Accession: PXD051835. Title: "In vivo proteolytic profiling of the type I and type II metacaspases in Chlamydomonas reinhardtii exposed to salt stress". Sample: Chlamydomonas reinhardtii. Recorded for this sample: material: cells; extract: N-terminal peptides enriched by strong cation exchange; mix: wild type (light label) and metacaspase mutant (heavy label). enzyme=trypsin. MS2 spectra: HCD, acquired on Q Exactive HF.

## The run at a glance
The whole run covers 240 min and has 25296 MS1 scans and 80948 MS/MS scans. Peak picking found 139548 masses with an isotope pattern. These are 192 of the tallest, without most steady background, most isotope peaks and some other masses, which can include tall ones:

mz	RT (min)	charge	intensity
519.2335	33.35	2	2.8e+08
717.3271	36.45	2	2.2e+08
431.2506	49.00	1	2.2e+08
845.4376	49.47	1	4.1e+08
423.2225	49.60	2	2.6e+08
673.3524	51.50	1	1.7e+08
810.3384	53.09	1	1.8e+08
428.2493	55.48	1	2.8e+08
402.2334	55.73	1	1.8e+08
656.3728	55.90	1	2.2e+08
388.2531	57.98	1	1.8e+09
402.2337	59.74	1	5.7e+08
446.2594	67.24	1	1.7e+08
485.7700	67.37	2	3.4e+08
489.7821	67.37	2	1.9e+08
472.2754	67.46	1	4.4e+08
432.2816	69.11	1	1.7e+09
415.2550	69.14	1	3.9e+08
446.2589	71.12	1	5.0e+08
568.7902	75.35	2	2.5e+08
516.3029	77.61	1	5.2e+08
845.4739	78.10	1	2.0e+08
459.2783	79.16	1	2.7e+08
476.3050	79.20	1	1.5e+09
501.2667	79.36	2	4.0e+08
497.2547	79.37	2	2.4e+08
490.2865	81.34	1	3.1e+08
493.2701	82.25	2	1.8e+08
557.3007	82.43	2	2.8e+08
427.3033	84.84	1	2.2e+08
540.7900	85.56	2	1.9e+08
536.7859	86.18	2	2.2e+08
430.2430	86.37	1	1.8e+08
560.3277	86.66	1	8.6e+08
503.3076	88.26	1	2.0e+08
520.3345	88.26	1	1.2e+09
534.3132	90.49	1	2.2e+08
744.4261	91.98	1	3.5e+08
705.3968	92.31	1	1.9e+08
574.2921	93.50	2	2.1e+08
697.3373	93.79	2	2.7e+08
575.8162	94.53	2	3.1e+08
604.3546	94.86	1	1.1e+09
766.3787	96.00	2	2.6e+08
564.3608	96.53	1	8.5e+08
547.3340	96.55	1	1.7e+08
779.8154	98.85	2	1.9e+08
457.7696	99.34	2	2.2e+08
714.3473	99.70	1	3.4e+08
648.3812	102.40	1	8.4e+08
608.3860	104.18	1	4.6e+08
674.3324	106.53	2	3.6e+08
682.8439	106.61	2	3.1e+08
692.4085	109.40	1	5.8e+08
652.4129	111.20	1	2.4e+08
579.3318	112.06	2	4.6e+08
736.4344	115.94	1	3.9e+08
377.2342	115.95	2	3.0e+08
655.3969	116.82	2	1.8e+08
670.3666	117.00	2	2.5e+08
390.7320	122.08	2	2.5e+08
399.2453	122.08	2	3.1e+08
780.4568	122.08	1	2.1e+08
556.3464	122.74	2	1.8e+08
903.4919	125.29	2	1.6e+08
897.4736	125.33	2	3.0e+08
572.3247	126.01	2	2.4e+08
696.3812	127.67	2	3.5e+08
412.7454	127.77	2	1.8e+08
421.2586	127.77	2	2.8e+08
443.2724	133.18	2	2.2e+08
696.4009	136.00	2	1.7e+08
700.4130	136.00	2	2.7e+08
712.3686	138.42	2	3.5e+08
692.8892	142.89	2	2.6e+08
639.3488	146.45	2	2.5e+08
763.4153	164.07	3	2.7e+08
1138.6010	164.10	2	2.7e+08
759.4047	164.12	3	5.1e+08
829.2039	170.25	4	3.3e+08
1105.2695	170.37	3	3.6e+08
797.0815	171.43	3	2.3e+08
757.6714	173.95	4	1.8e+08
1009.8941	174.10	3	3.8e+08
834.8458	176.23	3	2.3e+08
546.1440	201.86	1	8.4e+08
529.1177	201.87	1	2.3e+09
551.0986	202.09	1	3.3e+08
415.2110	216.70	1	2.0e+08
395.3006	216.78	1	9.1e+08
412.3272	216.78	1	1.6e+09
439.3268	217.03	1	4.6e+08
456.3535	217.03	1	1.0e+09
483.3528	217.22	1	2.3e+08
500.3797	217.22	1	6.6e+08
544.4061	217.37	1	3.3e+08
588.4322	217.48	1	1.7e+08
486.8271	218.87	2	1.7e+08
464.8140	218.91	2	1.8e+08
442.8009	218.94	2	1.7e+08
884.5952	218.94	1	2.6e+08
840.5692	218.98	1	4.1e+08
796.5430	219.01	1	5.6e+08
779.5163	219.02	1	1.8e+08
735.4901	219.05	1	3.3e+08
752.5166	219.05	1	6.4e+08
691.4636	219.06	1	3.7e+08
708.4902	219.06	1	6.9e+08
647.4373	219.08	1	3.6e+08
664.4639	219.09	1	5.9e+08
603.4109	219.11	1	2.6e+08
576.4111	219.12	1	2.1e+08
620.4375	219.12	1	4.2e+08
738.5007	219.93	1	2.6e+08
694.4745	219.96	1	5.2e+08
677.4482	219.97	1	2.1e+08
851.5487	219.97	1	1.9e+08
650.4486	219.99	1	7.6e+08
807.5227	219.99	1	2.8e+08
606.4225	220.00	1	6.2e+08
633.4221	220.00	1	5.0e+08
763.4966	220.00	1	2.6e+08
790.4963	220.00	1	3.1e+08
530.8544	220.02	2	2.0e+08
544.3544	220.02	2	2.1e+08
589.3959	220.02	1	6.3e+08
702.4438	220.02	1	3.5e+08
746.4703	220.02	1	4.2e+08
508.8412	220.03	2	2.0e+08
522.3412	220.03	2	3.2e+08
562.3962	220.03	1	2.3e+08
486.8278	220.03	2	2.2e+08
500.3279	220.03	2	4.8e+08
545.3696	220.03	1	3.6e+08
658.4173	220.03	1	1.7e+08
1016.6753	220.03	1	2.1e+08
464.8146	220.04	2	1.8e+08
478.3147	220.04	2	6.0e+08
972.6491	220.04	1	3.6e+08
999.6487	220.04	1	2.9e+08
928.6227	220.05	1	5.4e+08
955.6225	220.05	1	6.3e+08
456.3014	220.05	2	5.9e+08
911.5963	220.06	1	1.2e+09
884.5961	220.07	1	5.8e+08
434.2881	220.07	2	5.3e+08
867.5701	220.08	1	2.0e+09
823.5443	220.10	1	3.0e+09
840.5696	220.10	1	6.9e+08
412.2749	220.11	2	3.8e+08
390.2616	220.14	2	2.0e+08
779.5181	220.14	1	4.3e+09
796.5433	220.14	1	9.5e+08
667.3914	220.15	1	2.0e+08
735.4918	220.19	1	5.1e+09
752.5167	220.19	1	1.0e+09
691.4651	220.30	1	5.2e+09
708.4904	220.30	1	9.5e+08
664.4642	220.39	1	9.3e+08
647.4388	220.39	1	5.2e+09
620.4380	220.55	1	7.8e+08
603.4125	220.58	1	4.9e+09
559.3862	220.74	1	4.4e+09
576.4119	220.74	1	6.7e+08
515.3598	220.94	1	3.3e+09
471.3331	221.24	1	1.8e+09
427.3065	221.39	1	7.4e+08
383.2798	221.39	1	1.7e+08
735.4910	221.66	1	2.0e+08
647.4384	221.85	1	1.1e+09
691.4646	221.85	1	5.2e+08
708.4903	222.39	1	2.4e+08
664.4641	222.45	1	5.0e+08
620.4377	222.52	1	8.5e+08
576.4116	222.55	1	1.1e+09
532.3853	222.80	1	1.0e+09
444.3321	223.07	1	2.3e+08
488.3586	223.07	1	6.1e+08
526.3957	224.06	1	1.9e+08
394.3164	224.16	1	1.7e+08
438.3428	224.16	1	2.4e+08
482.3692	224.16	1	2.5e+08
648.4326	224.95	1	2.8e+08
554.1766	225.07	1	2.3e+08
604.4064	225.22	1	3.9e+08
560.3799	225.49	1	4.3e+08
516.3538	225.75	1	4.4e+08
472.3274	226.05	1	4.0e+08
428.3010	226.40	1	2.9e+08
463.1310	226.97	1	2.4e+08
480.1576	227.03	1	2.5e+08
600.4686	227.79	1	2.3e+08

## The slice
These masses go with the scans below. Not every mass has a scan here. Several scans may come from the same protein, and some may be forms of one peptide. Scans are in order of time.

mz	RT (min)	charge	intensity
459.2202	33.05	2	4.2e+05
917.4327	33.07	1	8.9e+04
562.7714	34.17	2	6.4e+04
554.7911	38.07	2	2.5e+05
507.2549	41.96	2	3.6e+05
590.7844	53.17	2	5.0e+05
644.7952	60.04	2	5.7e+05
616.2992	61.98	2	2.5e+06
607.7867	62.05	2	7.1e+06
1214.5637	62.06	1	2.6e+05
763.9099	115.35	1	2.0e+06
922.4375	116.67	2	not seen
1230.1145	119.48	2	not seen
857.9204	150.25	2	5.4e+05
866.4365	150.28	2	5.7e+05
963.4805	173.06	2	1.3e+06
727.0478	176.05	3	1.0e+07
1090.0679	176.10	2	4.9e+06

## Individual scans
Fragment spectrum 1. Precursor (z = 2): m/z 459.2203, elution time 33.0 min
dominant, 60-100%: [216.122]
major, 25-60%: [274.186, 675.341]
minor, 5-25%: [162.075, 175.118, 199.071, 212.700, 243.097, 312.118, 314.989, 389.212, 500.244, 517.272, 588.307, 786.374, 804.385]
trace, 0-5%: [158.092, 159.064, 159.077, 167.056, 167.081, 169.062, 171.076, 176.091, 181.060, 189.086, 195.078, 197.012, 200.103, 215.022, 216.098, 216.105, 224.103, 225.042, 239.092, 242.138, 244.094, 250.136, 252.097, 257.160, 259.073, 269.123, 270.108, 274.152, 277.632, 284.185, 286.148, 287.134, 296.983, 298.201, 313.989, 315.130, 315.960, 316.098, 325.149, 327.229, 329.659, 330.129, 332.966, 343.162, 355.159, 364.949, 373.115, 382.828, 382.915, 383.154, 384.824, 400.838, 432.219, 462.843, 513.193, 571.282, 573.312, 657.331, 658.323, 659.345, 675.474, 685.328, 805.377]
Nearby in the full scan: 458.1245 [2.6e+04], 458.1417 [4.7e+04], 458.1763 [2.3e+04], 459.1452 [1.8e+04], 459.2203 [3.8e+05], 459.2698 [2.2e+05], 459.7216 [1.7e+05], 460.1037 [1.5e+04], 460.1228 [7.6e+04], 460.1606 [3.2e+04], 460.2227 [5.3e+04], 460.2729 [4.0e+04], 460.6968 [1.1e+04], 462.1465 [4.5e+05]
Putative IDs:
#1 [Acetyl]-AESAQDVR (confidence 99%)
From: Protein tyrosine phosphatase (CHLRE_09g389949v5, A0A2K3DE23)
Assigned peaks: y1-NH3 (158.09), int(SA) (159.08), y1 (175.12), int(AQ) (200.10), int(QD-CO) (216.10), b2 (243.10), int(QD) (244.09), y4-H2O++ (250.14), y2-NH3 (257.16), int(SAQ-H2O) (269.12), y2 (274.19), y5-NH3++ (286.15), int(SAQ) (287.13), b3-H2O (312.12), int(AQD) (315.13), y6-NH3++ (329.66), b3 (330.13), int(QDV) (343.16), b4-H2O (383.15), y3 (389.21), y4-NH3 (500.24), y4 (517.27), y5-NH3 (571.28), y5 (588.31), y6-H2O (657.33), y6 (675.34), y7-H2O (786.37), y7 (804.39)

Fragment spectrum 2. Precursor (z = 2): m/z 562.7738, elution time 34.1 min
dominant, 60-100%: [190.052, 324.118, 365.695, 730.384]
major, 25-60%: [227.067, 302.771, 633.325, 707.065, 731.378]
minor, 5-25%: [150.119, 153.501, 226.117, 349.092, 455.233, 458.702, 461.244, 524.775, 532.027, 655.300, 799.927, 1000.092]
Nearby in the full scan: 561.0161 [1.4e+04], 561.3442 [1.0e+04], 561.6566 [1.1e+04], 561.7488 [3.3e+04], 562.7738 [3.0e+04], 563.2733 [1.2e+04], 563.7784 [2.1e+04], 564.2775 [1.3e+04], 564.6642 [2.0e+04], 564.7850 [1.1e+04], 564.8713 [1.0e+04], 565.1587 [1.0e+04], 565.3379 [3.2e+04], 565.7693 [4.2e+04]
Putative IDs:
#1 [Gln->pyro-Glu]-QDPAPATGTQR (confidence 85%)
#2 anything else (confidence 15%)
From: Uncharacterized protein (CHLRE_16g667729v5, A0A2K3CUG4)
Assigned peaks: b2 (227.07), b3 (324.12), y7++ (365.70), y4 (461.24), y6 (633.33), y7 (730.38)

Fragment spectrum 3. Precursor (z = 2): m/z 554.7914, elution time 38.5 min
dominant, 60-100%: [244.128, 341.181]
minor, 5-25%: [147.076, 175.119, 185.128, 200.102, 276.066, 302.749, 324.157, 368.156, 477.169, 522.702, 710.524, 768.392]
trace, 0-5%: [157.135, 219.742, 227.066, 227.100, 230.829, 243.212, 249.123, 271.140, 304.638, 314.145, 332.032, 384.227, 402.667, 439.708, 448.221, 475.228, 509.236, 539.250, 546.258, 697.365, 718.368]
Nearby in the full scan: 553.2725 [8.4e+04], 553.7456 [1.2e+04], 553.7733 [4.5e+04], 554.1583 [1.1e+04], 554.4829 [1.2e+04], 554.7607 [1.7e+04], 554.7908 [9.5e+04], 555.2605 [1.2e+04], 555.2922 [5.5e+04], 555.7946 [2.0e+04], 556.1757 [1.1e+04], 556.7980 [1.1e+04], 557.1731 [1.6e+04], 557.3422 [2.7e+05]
Putative IDs:
#1 LAAQAQGGAPPQ (confidence 99%)
From: RNA helicase (CHLRE_12g522850v5, A0A2K3D464)
Assigned peaks: y1 (147.08), a2 (157.14), b2 (185.13), int(AQ) (200.10), y2-NH3 (227.10), y2 (244.13), int(AAQ) (271.14), int(AQGG) (314.15), y3-NH3 (324.16), y3 (341.18), b4 (384.23), y6-NH3 (509.24), b8 (697.37), b9 (768.39)

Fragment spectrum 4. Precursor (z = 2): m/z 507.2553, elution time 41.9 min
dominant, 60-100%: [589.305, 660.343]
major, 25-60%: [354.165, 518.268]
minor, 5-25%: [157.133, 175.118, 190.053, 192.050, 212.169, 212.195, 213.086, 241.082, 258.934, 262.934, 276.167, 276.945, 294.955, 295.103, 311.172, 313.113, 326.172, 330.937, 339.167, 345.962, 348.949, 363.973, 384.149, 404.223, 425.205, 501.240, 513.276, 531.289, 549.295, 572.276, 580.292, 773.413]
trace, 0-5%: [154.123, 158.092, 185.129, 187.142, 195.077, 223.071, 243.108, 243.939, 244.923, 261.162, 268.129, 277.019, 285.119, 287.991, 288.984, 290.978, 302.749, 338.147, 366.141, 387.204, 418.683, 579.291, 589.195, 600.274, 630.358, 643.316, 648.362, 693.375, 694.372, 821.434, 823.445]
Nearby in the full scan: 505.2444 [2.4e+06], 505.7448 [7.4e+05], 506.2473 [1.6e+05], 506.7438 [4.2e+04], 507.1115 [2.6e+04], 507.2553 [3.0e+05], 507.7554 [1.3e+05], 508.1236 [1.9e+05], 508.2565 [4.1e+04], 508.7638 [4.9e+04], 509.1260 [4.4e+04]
Putative IDs:
#1 [Gln->pyro-Glu]-QELAANQTR (confidence 99%)
From: Uncharacterized protein (CHLRE_17g723200v5, A0A2K3CQF5)
Assigned peaks: int(LA-CO) (157.13), y1-NH3 (158.09), y1 (175.12), int(LA) (185.13), a2 (213.09), b2-H2O (223.07), b2 (241.08), int(NQ) (243.11), y2 (276.17), a3 (326.17), b3 (354.17), y3-NH3 (387.20), y3 (404.22), b4 (425.21), y4-NH3 (501.24), y4 (518.27), y5-NH3 (572.28), y5 (589.31), y6-NH3 (643.32), y6 (660.34)

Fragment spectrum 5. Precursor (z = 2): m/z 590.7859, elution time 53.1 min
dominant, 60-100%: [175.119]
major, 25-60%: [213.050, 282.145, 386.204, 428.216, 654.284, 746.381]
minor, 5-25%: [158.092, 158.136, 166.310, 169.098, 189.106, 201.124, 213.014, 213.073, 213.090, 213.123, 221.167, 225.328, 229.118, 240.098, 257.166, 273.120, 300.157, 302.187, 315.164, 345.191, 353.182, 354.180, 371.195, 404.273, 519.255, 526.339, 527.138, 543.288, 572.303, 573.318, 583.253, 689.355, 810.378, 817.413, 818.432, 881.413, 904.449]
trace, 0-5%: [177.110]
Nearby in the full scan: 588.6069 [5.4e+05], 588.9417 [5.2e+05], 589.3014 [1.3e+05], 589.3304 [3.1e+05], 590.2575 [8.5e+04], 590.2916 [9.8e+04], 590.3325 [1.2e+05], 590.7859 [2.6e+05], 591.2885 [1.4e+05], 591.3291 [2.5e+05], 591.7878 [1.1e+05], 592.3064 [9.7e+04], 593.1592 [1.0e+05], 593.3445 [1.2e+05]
Putative IDs:
#1 [Acetyl]-AVSAGVASSSM[Oxidation]R (confidence 99%)
From: Fructose-1,6-bisphosphatase class II (A0A499Q5H8)
Assigned peaks: y1-NH3 (158.09), y1 (175.12), b2 (213.12), b3-H2O (282.15), b3 (300.16), int(VSAG) (315.16), y3-CH4SO (345.19), b4-H2O (353.18), b4 (371.20), b5 (428.22), y5-CH4SO (519.26), y5 (583.25), y6 (654.28), y7-CH4SO (689.36), y8-CH4SO (746.38), y8 (810.38), y9-CH4SO (817.41), y9 (881.41), y10-CH4SO (904.45)

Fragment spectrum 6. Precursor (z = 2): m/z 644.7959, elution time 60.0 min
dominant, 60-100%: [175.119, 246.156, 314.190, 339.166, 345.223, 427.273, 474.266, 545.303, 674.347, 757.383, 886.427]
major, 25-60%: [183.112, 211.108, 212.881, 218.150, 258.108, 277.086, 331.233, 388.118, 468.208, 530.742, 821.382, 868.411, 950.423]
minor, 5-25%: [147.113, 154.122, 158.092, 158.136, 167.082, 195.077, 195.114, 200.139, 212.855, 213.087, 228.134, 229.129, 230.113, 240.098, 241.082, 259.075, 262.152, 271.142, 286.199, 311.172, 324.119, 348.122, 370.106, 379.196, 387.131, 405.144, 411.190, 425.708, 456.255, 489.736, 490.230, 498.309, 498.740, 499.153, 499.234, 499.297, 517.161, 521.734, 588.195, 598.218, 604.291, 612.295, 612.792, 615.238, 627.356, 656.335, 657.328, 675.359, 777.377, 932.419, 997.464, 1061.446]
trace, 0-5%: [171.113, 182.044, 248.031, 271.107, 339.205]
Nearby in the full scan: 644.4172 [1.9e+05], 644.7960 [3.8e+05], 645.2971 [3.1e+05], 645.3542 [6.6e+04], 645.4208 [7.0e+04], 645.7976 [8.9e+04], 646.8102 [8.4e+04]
Putative IDs:
#1 [Gln->pyro-Glu]-QVQEM[Oxidation]EAEVAR (confidence 99%)
From: DNA repair protein RAD50 (CHLRE_03g192550v5, A0A2K3DYE8)
Assigned peaks: y1-NH3 (158.09), int(VA) (171.11), y1 (175.12), a2 (183.11), int(VQ-CO) (200.14), b2 (211.11), int(VQ) (228.13), y2-NH3 (229.13), int(QE-CO) (230.11), int(QE-H2O) (240.10), y2 (246.16), int(QE) (258.11), int(EM[Oxidation]-H2O) (259.08), int(EM[Oxidation]) (277.09), a3 (311.17), b3 (339.17), y3 (345.22), int(M[Oxidation]EA) (348.12), y7-CH4SO++ (379.20), int(QEM[Oxidation]-H2O) (387.13), int(QEM[Oxidation]) (405.14), y7++ (411.19), y4-H2O (456.26), b4 (468.21), y4 (474.27), y9-H2O++ (530.74), y5 (545.30), b5-NH3 (598.22), prec-CH4SO++ (612.79), b5 (615.24), y6-H2O (656.34), y6 (674.35), y7-CH4SO (757.38), y7 (821.38), y8-CH4SO (886.43), y8-H2O (932.42), y8 (950.42), y9-NH3 (1061.45)

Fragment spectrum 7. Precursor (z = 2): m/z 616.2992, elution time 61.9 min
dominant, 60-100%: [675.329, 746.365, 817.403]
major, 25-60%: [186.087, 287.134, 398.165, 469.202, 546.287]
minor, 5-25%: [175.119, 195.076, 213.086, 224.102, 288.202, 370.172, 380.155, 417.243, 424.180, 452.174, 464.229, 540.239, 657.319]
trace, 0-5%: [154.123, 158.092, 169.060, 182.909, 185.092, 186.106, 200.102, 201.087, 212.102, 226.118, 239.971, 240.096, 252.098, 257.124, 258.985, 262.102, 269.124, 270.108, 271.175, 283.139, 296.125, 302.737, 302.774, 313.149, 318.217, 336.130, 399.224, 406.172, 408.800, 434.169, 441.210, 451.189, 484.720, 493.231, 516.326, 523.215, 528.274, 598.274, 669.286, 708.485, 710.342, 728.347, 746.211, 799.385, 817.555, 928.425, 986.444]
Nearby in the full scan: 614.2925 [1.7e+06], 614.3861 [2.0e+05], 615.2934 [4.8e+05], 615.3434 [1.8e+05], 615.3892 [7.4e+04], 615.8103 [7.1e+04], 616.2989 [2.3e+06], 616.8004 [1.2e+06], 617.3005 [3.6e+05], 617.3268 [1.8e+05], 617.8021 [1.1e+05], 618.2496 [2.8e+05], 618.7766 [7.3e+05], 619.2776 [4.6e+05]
Putative IDs:
#1 QTGQAAEEELR (confidence 99%)
From: Cwf15/Cwc15 cell cycle control protein (CHLRE_24g755447v5, A0A2K3CN43)
Assigned peaks: y1-NH3 (158.09), y1 (175.12), int(GQ) (186.09), int(QA) (200.10), int(AE) (201.09), b2-H2O (212.10), b2-NH3 (213.09), int(GQA) (257.12), b3-H2O (269.12), b3-NH3 (270.11), y2-NH3 (271.18), b3 (287.13), y2 (288.20), b4-NH3 (398.17), y3 (417.24), y8-H2O++ (464.23), b5-NH3 (469.20), y9-NH3++ (493.23), y4-H2O (528.27), b6-NH3 (540.24), y4 (546.29), y5-H2O (657.32), b7-NH3 (669.29), y5 (675.33), y6 (746.37), y7-H2O (799.39), y7 (817.40)

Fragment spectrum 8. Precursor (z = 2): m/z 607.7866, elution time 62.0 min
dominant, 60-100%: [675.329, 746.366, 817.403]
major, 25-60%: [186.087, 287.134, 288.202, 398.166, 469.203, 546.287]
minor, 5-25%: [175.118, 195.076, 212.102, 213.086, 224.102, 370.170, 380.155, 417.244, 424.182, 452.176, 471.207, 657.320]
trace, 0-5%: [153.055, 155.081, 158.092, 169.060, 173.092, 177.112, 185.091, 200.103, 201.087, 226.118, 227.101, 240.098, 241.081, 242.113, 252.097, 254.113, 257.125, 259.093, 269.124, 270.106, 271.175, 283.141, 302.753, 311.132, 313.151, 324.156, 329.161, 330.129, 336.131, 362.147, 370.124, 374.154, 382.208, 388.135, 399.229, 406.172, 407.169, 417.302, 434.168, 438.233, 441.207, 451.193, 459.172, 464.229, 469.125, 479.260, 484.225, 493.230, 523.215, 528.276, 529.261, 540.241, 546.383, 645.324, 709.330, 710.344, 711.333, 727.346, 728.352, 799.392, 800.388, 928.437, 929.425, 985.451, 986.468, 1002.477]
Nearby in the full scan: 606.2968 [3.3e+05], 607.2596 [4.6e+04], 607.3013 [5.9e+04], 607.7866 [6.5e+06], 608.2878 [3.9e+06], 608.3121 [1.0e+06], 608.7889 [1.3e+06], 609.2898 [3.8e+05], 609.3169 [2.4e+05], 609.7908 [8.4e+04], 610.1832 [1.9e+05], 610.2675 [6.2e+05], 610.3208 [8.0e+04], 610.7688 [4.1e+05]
Relative to scan 7, this peptide measures about 17.03 Da lighter. The peaks in common include scan 7's y1, y2, y3, y4, y5, y6 and y7. Shifted by that mass: scan 7's b3 to 270.11.
Putative IDs:
#1 [Gln->pyro-Glu]-QTGQAAEEELR (confidence 99%)
From: Cwf15/Cwc15 cell cycle control protein (CHLRE_24g755447v5, A0A2K3CN43)
Assigned peaks: y1-NH3 (158.09), int(AE-CO) (173.09), y1 (175.12), a2 (185.09), int(GQ) (186.09), b2-H2O (195.08), int(QA) (200.10), int(AE) (201.09), b2 (213.09), int(EE-H2O) (241.08), a3 (242.11), b3-H2O (252.10), int(GQA) (257.13), int(EE) (259.09), int(TGQ-H2O) (269.12), b3 (270.11), y2-NH3 (271.18), int(TGQ) (287.13), y2 (288.20), y5-H2O++ (329.16), int(AEE) (330.13), int(EEE-H2O) (370.12), a4 (370.17), b4-H2O (380.16), int(EEE) (388.14), b4 (398.17), y3-H2O (399.23), y3 (417.24), a5 (441.21), b5-H2O (451.19), b5-NH3 (452.18), int(AEEE) (459.17), y8-H2O++ (464.23), b5 (469.20), y9-NH3++ (493.23), b6-NH3 (523.22), y4-H2O (528.28), y4-NH3 (529.26), b6 (540.24), y4 (546.29), y5-H2O (657.32), y5 (675.33), y6-H2O (728.35), y6 (746.37), y7-H2O (799.39), y7-H2O M+1 (800.39), y7 (817.40), y8-NH3 (928.44), y9-NH3 (985.45), y9 (1002.48)

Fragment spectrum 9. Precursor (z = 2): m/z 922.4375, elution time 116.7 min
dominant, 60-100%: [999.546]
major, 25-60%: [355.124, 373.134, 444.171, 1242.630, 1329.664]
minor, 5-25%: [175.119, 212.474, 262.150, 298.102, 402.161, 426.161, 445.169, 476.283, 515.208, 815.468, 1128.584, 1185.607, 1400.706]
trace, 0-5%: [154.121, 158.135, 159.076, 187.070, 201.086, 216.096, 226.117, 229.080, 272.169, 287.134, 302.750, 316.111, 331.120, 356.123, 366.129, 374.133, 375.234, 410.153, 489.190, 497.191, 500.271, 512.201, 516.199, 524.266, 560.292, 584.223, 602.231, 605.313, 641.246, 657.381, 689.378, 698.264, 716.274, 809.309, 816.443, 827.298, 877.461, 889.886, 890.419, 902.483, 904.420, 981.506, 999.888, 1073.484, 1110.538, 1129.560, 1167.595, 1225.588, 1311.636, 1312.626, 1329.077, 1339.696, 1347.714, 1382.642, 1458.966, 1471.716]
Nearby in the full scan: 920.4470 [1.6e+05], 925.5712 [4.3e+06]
Putative IDs:
#1 [Acetyl]-ADSGAASGGEPSPLETLSR (confidence 99%)
From: Mitochondrial inner membrane protease ATP23 (CHLRE_17g697934v5, A0A2K3CNP6)
Assigned peaks: int(AS) (159.08), y1 (175.12), int(GE) (187.07), a2 (201.09), int(SGA) (216.10), b2 (229.08), y2 (262.15), int(SGAA) (287.13), b3-H2O (298.10), b3 (316.11), b4-H2O (355.12), b4 (373.13), y3 (375.23), b5-H2O (426.16), b5 (444.17), y4 (476.28), b6-H2O (497.19), y9++ (500.27), b6 (515.21), int(PSPLE) (524.27), b7-H2O (584.22), b7 (602.23), y5 (605.31), b8-H2O (641.25), b9-H2O (698.26), b9 (716.27), y7 (815.47), y8 (902.48), y9 (999.55), y10 (1128.58), y11-H2O (1167.60), y11 (1185.61), y12-NH3 (1225.59), y12 (1242.63), y13-H2O (1311.64), y13-NH3 (1312.63), y13 (1329.66), y14 (1400.71), y15 (1471.72)

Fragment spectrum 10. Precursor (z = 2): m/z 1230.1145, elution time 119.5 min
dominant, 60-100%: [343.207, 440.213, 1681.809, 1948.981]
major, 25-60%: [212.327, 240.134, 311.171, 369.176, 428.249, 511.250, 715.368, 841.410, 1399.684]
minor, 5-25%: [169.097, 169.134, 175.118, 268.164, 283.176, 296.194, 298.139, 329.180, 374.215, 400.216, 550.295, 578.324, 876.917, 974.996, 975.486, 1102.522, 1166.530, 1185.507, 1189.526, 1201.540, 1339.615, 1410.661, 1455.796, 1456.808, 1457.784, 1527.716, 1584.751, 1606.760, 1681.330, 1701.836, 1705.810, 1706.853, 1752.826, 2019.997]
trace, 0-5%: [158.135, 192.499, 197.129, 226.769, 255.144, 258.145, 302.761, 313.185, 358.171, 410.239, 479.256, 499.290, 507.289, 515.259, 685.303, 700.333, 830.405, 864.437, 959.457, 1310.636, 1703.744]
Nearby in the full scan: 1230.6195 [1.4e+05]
Putative IDs:
#1 [Acetyl]-SAPAAAPVAPGGAPLSGGSADSLGDPAR (confidence 99%)
From: molybdopterin molybdotransferase (CHLRE_06g282150v5, A8J236)
Assigned peaks: int(AP) (169.10), int(PV-CO) (169.13), y1 (175.12), int(PV) (197.13), int(APA) (240.13), int(LSG) (258.15), int(APV) (268.16), b3 (298.14), int(APAA) (311.17), y3 (343.21), b4 (369.18), b5 (440.21), int(PVAPGG) (479.26), int(PAAAPV) (507.29), b6 (511.25), y5 (515.26), y15++ (700.33), y7 (715.37), y8 (830.41), y19++ (841.41), y20++ (876.92), y22++ (975.00), y12 (1102.52), y13 (1189.53), y15 (1399.68), y17 (1527.72), y18 (1584.75), y19 (1681.81), y20 (1752.83), y22 (1948.98), y23 (2020.00)

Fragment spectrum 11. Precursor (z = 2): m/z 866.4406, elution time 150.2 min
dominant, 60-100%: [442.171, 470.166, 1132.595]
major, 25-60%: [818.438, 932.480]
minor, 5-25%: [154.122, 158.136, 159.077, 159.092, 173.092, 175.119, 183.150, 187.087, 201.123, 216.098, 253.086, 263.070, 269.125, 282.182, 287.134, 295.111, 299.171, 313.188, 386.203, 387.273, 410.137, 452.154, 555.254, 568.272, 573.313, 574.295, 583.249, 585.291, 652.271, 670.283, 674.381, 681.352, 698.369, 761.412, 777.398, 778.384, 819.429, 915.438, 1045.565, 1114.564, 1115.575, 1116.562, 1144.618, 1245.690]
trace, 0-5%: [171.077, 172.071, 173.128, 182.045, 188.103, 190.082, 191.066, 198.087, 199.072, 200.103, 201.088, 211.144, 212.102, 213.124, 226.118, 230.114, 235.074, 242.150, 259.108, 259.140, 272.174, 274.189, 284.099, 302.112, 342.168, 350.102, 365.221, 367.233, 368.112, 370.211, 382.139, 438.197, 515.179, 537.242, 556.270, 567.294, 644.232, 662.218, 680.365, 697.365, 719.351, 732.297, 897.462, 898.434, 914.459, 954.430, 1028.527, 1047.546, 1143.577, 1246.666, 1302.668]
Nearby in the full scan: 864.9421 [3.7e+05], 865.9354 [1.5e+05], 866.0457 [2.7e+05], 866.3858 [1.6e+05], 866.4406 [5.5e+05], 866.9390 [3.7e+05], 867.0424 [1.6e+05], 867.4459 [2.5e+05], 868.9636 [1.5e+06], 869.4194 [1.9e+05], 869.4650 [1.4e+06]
Putative IDs:
#1 QGDWISLNGSTGEIVR (confidence 99%)
From: pyruvate, phosphate dikinase (CHLRE_17g734548v5, A0A2K3CR97)
Assigned peaks: int(TG) (159.08), immonium W (159.09), int(NG) (172.07), int(IS-CO) (173.13), y1 (175.12), int(IS) (201.12), y2 (274.19), int(DW) (302.11), y3 (387.27), b4-NH3 (470.17), b5-NH3 (583.25), b6-NH3 (670.28), y6 (674.38), y7 (761.41), y8 (818.44), y9-H2O (914.46), y9 (932.48), b9-NH3 (954.43), y10-NH3 (1028.53), y10 (1045.57), y11-NH3 (1115.58), y11 (1132.60), y12 (1245.69)

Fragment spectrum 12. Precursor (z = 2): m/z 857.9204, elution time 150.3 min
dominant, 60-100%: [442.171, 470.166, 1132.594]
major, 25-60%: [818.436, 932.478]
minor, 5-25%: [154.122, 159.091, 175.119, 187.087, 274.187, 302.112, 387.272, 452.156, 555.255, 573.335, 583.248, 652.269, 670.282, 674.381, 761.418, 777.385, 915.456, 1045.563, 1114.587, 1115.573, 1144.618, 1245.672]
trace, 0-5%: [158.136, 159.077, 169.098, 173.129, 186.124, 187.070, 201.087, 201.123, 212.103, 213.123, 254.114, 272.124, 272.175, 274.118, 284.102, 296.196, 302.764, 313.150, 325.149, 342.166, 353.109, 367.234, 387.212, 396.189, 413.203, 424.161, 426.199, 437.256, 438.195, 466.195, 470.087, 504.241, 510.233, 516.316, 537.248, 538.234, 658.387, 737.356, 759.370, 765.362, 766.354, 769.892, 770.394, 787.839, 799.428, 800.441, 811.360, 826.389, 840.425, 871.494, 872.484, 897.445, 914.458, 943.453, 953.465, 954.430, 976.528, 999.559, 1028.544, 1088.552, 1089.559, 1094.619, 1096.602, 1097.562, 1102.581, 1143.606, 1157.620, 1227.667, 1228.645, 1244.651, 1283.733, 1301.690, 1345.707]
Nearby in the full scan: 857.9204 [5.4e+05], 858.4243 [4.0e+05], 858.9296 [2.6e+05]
Against scan 11, this peptide measures about 17.04 Da lighter. The peaks in common include that scan's y3, y6, y7, y8, y9, y10, y11 and y12.
Putative IDs:
#1 [Gln->pyro-Glu]-QGDWISLNGSTGEIVR (confidence 99%)
From: pyruvate, phosphate dikinase (CHLRE_17g734548v5, A0A2K3CR97)
Assigned peaks: int(TG) (159.08), immonium W (159.09), int(IS-CO) (173.13), y1 (175.12), int(GE) (187.07), int(IS) (201.12), int(DW-CO) (274.12), y2 (274.19), int(DW) (302.11), y3 (387.27), a4 (442.17), b4-H2O (452.16), b4 (470.17), y4 (516.32), a5 (555.26), y5 (573.34), b5 (583.25), b6-H2O (652.27), b6 (670.28), y6 (674.38), y7 (761.42), b7-H2O (765.36), y8 (818.44), y9-NH3 (915.46), y9 (932.48), b9 (954.43), y10-NH3 (1028.54), y10 (1045.56), y11-H2O (1114.59), y11-NH3 (1115.57), y11 (1132.59), y12-H2O (1227.67), y12-NH3 (1228.65), y12 (1245.67)

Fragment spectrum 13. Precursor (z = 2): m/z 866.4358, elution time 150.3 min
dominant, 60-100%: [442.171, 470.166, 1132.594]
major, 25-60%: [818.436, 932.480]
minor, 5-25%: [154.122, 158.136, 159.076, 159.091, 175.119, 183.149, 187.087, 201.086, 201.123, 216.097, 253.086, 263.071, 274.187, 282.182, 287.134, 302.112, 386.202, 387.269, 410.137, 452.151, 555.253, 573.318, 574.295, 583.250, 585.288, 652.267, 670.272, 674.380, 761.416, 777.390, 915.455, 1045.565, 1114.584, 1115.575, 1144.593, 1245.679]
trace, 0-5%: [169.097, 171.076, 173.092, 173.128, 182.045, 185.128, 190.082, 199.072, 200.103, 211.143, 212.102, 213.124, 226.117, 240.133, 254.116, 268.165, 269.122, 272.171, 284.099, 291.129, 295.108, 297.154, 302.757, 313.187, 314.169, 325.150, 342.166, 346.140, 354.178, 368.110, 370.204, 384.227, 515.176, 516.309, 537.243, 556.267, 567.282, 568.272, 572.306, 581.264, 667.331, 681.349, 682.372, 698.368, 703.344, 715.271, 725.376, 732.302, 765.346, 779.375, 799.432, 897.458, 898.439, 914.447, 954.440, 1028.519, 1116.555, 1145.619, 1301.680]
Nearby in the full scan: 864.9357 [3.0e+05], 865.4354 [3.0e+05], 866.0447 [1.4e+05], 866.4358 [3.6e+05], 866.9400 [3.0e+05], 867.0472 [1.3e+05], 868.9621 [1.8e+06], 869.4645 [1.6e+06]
Same precursor as scan 11 and at about the same time. Recurring here: that scan's y3, y6, y7, y8, y9, y10, y11 and y12.
Putative IDs:
#1 QGDWISLNGSTGEIVR (confidence 99%)
From: pyruvate, phosphate dikinase (CHLRE_17g734548v5, A0A2K3CR97)
Assigned peaks: int(TG) (159.08), immonium W (159.09), int(IS-CO) (173.13), y1 (175.12), int(IS) (201.12), y2 (274.19), int(DW) (302.11), y3 (387.27), b4-NH3 (470.17), y4 (516.31), b5-NH3 (583.25), y6 (674.38), y7 (761.42), y8 (818.44), y9-NH3 (915.46), y9 (932.48), b9-NH3 (954.44), y10 (1045.57), y11-H2O (1114.58), y11-NH3 (1115.58), y11 (1132.59), y12 (1245.68)

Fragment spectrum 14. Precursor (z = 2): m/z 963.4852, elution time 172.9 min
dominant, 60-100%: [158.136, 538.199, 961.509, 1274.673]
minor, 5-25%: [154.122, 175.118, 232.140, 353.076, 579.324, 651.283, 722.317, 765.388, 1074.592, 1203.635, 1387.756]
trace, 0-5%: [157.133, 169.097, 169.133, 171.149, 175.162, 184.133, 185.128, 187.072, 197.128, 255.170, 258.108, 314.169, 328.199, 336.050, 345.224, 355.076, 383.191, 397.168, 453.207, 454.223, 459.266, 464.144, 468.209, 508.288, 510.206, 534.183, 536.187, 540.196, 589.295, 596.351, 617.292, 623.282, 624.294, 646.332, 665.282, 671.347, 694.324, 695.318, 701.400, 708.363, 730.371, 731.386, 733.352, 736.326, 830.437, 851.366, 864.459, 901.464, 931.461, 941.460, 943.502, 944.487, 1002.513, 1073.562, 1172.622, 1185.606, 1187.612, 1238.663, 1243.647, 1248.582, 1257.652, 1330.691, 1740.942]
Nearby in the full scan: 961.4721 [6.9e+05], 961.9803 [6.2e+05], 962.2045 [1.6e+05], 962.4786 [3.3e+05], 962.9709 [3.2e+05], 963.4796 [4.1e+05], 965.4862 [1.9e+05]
Putative IDs:
#1 [Gln->pyro-Glu]-QVADAQSAVATAEAAAAELR (confidence 90%)
From: GRIP domain-containing protein (CHLRE_12g495800v5, A0A2K3D1Z8)
Assigned peaks: y1 (175.12), b4 (397.17), b5 (468.21), b7-H2O (665.28), y7 (701.40), b8-H2O (736.33), y16++ (765.39), y8 (830.44), y9 (901.46), y10 (1002.51), y11 (1073.56), y12 (1172.62), y13 (1243.65), y14 (1330.69)

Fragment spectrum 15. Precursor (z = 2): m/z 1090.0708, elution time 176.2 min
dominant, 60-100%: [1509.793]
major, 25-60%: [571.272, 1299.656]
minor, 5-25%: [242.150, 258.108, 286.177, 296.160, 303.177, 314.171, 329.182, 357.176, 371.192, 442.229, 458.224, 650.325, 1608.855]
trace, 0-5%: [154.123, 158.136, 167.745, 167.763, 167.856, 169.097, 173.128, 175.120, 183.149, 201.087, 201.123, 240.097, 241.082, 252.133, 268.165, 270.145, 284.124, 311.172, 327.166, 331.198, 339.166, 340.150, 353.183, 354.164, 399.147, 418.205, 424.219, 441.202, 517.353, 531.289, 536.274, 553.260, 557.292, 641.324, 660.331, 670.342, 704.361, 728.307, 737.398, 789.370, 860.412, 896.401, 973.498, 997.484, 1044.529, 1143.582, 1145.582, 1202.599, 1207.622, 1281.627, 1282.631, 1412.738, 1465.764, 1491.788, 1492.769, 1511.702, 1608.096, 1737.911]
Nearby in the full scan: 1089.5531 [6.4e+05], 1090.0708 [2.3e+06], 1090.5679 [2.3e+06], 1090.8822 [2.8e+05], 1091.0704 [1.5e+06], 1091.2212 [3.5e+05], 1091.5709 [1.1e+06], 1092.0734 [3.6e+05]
Putative IDs:
#1 [Acetyl]-ASLQEVPLPGTALAEELDQR (confidence 99%)
From: U6 snRNA-associated Sm-like protein LSm1 (LSM1, A8IVB1)
Assigned peaks: int(SL-CO) (173.13), y1 (175.12), b2 (201.09), int(SL) (201.12), int(QE-H2O) (240.10), int(LQ) (242.15), int(QE) (258.11), int(LPG) (268.17), a3 (286.18), b3-H2O (296.16), y2 (303.18), int(SLQ-H2O) (311.17), b3 (314.17), int(PGTA) (327.17), int(SLQ) (329.18), int(QEV-H2O) (339.17), int(LQE-H2O) (353.18), int(QEV) (357.18), int(LQE) (371.19), y3 (418.21), b4-H2O (424.22), b4 (442.23), int(SLQE) (458.22), y4 (531.29), b5-H2O (553.26), b5 (571.27), y12-H2O++ (641.32), y12++ (650.33), y5 (660.33), b6 (670.34), y6 (789.37), y7 (860.41), y8 (973.50), y9 (1044.53), y10 (1145.58), y11 (1202.60), y12-NH3 (1282.63), y12 (1299.66), y13 (1412.74), y14-H2O (1491.79), y14-NH3 (1492.77), y14 (1509.79), y15 (1608.86), y16 (1737.91)

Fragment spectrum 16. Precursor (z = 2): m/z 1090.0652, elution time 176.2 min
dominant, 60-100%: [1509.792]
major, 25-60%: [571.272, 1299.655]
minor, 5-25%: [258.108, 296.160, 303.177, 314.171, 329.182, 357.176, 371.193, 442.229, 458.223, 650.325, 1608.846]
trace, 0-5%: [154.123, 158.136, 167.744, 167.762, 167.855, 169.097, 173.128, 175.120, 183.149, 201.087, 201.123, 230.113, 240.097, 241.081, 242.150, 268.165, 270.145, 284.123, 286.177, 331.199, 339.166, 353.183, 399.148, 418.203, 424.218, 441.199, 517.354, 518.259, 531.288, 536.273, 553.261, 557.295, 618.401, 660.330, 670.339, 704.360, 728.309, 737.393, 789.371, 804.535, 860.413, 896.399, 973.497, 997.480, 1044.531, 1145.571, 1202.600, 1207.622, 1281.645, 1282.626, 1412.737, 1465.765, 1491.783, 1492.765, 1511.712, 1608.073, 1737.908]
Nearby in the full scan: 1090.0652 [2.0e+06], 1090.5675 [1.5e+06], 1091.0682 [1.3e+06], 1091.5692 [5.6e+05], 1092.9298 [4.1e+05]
Same precursor as scan 15 and at about the same time. Recurring here: scan 15's y10, y11, y12, y12++, y13, y14, y15 and y16.
Putative IDs:
#1 [Acetyl]-ASLQEVPLPGTALAEELDQR (confidence 99%)
From: U6 snRNA-associated Sm-like protein LSm1 (LSM1, A8IVB1)
Assigned peaks: int(SL-CO) (173.13), y1 (175.12), b2 (201.09), int(SL) (201.12), int(GTA) (230.11), int(QE-H2O) (240.10), int(LQ) (242.15), int(QE) (258.11), int(LPG) (268.17), a3 (286.18), b3-H2O (296.16), y2 (303.18), b3 (314.17), int(SLQ) (329.18), int(QEV-H2O) (339.17), int(LQE-H2O) (353.18), int(QEV) (357.18), int(LQE) (371.19), y3 (418.20), b4-H2O (424.22), b4 (442.23), int(SLQE) (458.22), y4 (531.29), b5-H2O (553.26), b5 (571.27), y12++ (650.33), y5 (660.33), b6 (670.34), y6 (789.37), y7 (860.41), y8 (973.50), y9 (1044.53), y10 (1145.57), y11 (1202.60), y12-H2O (1281.65), y12-NH3 (1282.63), y12 (1299.66), y13 (1412.74), y14-H2O (1491.78), y14-NH3 (1492.77), y14 (1509.79), y15 (1608.85), y16 (1737.91)

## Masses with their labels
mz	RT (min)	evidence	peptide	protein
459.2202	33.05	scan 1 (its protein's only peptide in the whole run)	[Acetyl]-AESAQDVR	Protein tyrosine phosphatase (A0A2K3DE23) (rests on one peptide)
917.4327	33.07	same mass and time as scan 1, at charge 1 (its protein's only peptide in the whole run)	[Acetyl]-AESAQDVR	Protein tyrosine phosphatase (A0A2K3DE23) (rests on one peptide)
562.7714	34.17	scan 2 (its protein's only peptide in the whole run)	[Gln->pyro-Glu]-QDPAPATGTQR	Uncharacterized protein (A0A2K3CUG4) (rests on one peptide)
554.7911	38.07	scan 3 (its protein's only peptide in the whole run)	LAAQAQGGAPPQ	RNA helicase (A0A2K3D464) (rests on one peptide)
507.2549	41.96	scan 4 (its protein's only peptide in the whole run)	[Gln->pyro-Glu]-QELAANQTR	Uncharacterized protein (A0A2K3CQF5) (rests on one peptide)
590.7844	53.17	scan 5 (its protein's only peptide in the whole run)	[Acetyl]-AVSAGVASSSM[Oxidation]R	Fructose-1,6-bisphosphatase class II (A0A499Q5H8) (rests on one peptide)
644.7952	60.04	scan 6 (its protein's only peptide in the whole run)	[Gln->pyro-Glu]-QVQEM[Oxidation]EAEVAR	DNA repair protein RAD50 (A0A2K3DYE8) (rests on one peptide)
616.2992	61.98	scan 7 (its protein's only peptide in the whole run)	QTGQAAEEELR	Cwf15/Cwc15 cell cycle control protein (A0A2K3CN43) (rests on one peptide)
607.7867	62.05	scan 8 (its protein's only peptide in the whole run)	[Gln->pyro-Glu]-QTGQAAEEELR	Cwf15/Cwc15 cell cycle control protein (A0A2K3CN43) (rests on one peptide)
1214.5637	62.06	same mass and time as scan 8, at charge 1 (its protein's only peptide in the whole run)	[Gln->pyro-Glu]-QTGQAAEEELR	Cwf15/Cwc15 cell cycle control protein (A0A2K3CN43) (rests on one peptide)
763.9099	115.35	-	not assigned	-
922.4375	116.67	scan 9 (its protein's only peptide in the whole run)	[Acetyl]-ADSGAASGGEPSPLETLSR	Mitochondrial inner membrane protease ATP23 (A0A2K3CNP6) (rests on one peptide)
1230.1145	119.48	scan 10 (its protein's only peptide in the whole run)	[Acetyl]-SAPAAAPVAPGGAPLSGGSADSLGDPAR	molybdopterin molybdotransferase (A8J236) (rests on one peptide)
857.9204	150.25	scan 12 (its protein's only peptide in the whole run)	[Gln->pyro-Glu]-QGDWISLNGSTGEIVR	pyruvate, phosphate dikinase (A0A2K3CR97) (rests on one peptide)
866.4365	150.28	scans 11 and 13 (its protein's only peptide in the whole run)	QGDWISLNGSTGEIVR	pyruvate, phosphate dikinase (A0A2K3CR97) (rests on one peptide)
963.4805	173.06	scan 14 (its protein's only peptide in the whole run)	[Gln->pyro-Glu]-QVADAQSAVATAEAAAAELR	GRIP domain-containing protein (A0A2K3D1Z8) (rests on one peptide)
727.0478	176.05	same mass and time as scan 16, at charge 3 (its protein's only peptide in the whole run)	[Acetyl]-ASLQEVPLPGTALAEELDQR	LSM1 (rests on one peptide)
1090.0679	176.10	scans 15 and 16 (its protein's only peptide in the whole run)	[Acetyl]-ASLQEVPLPGTALAEELDQR	LSM1 (rests on one peptide)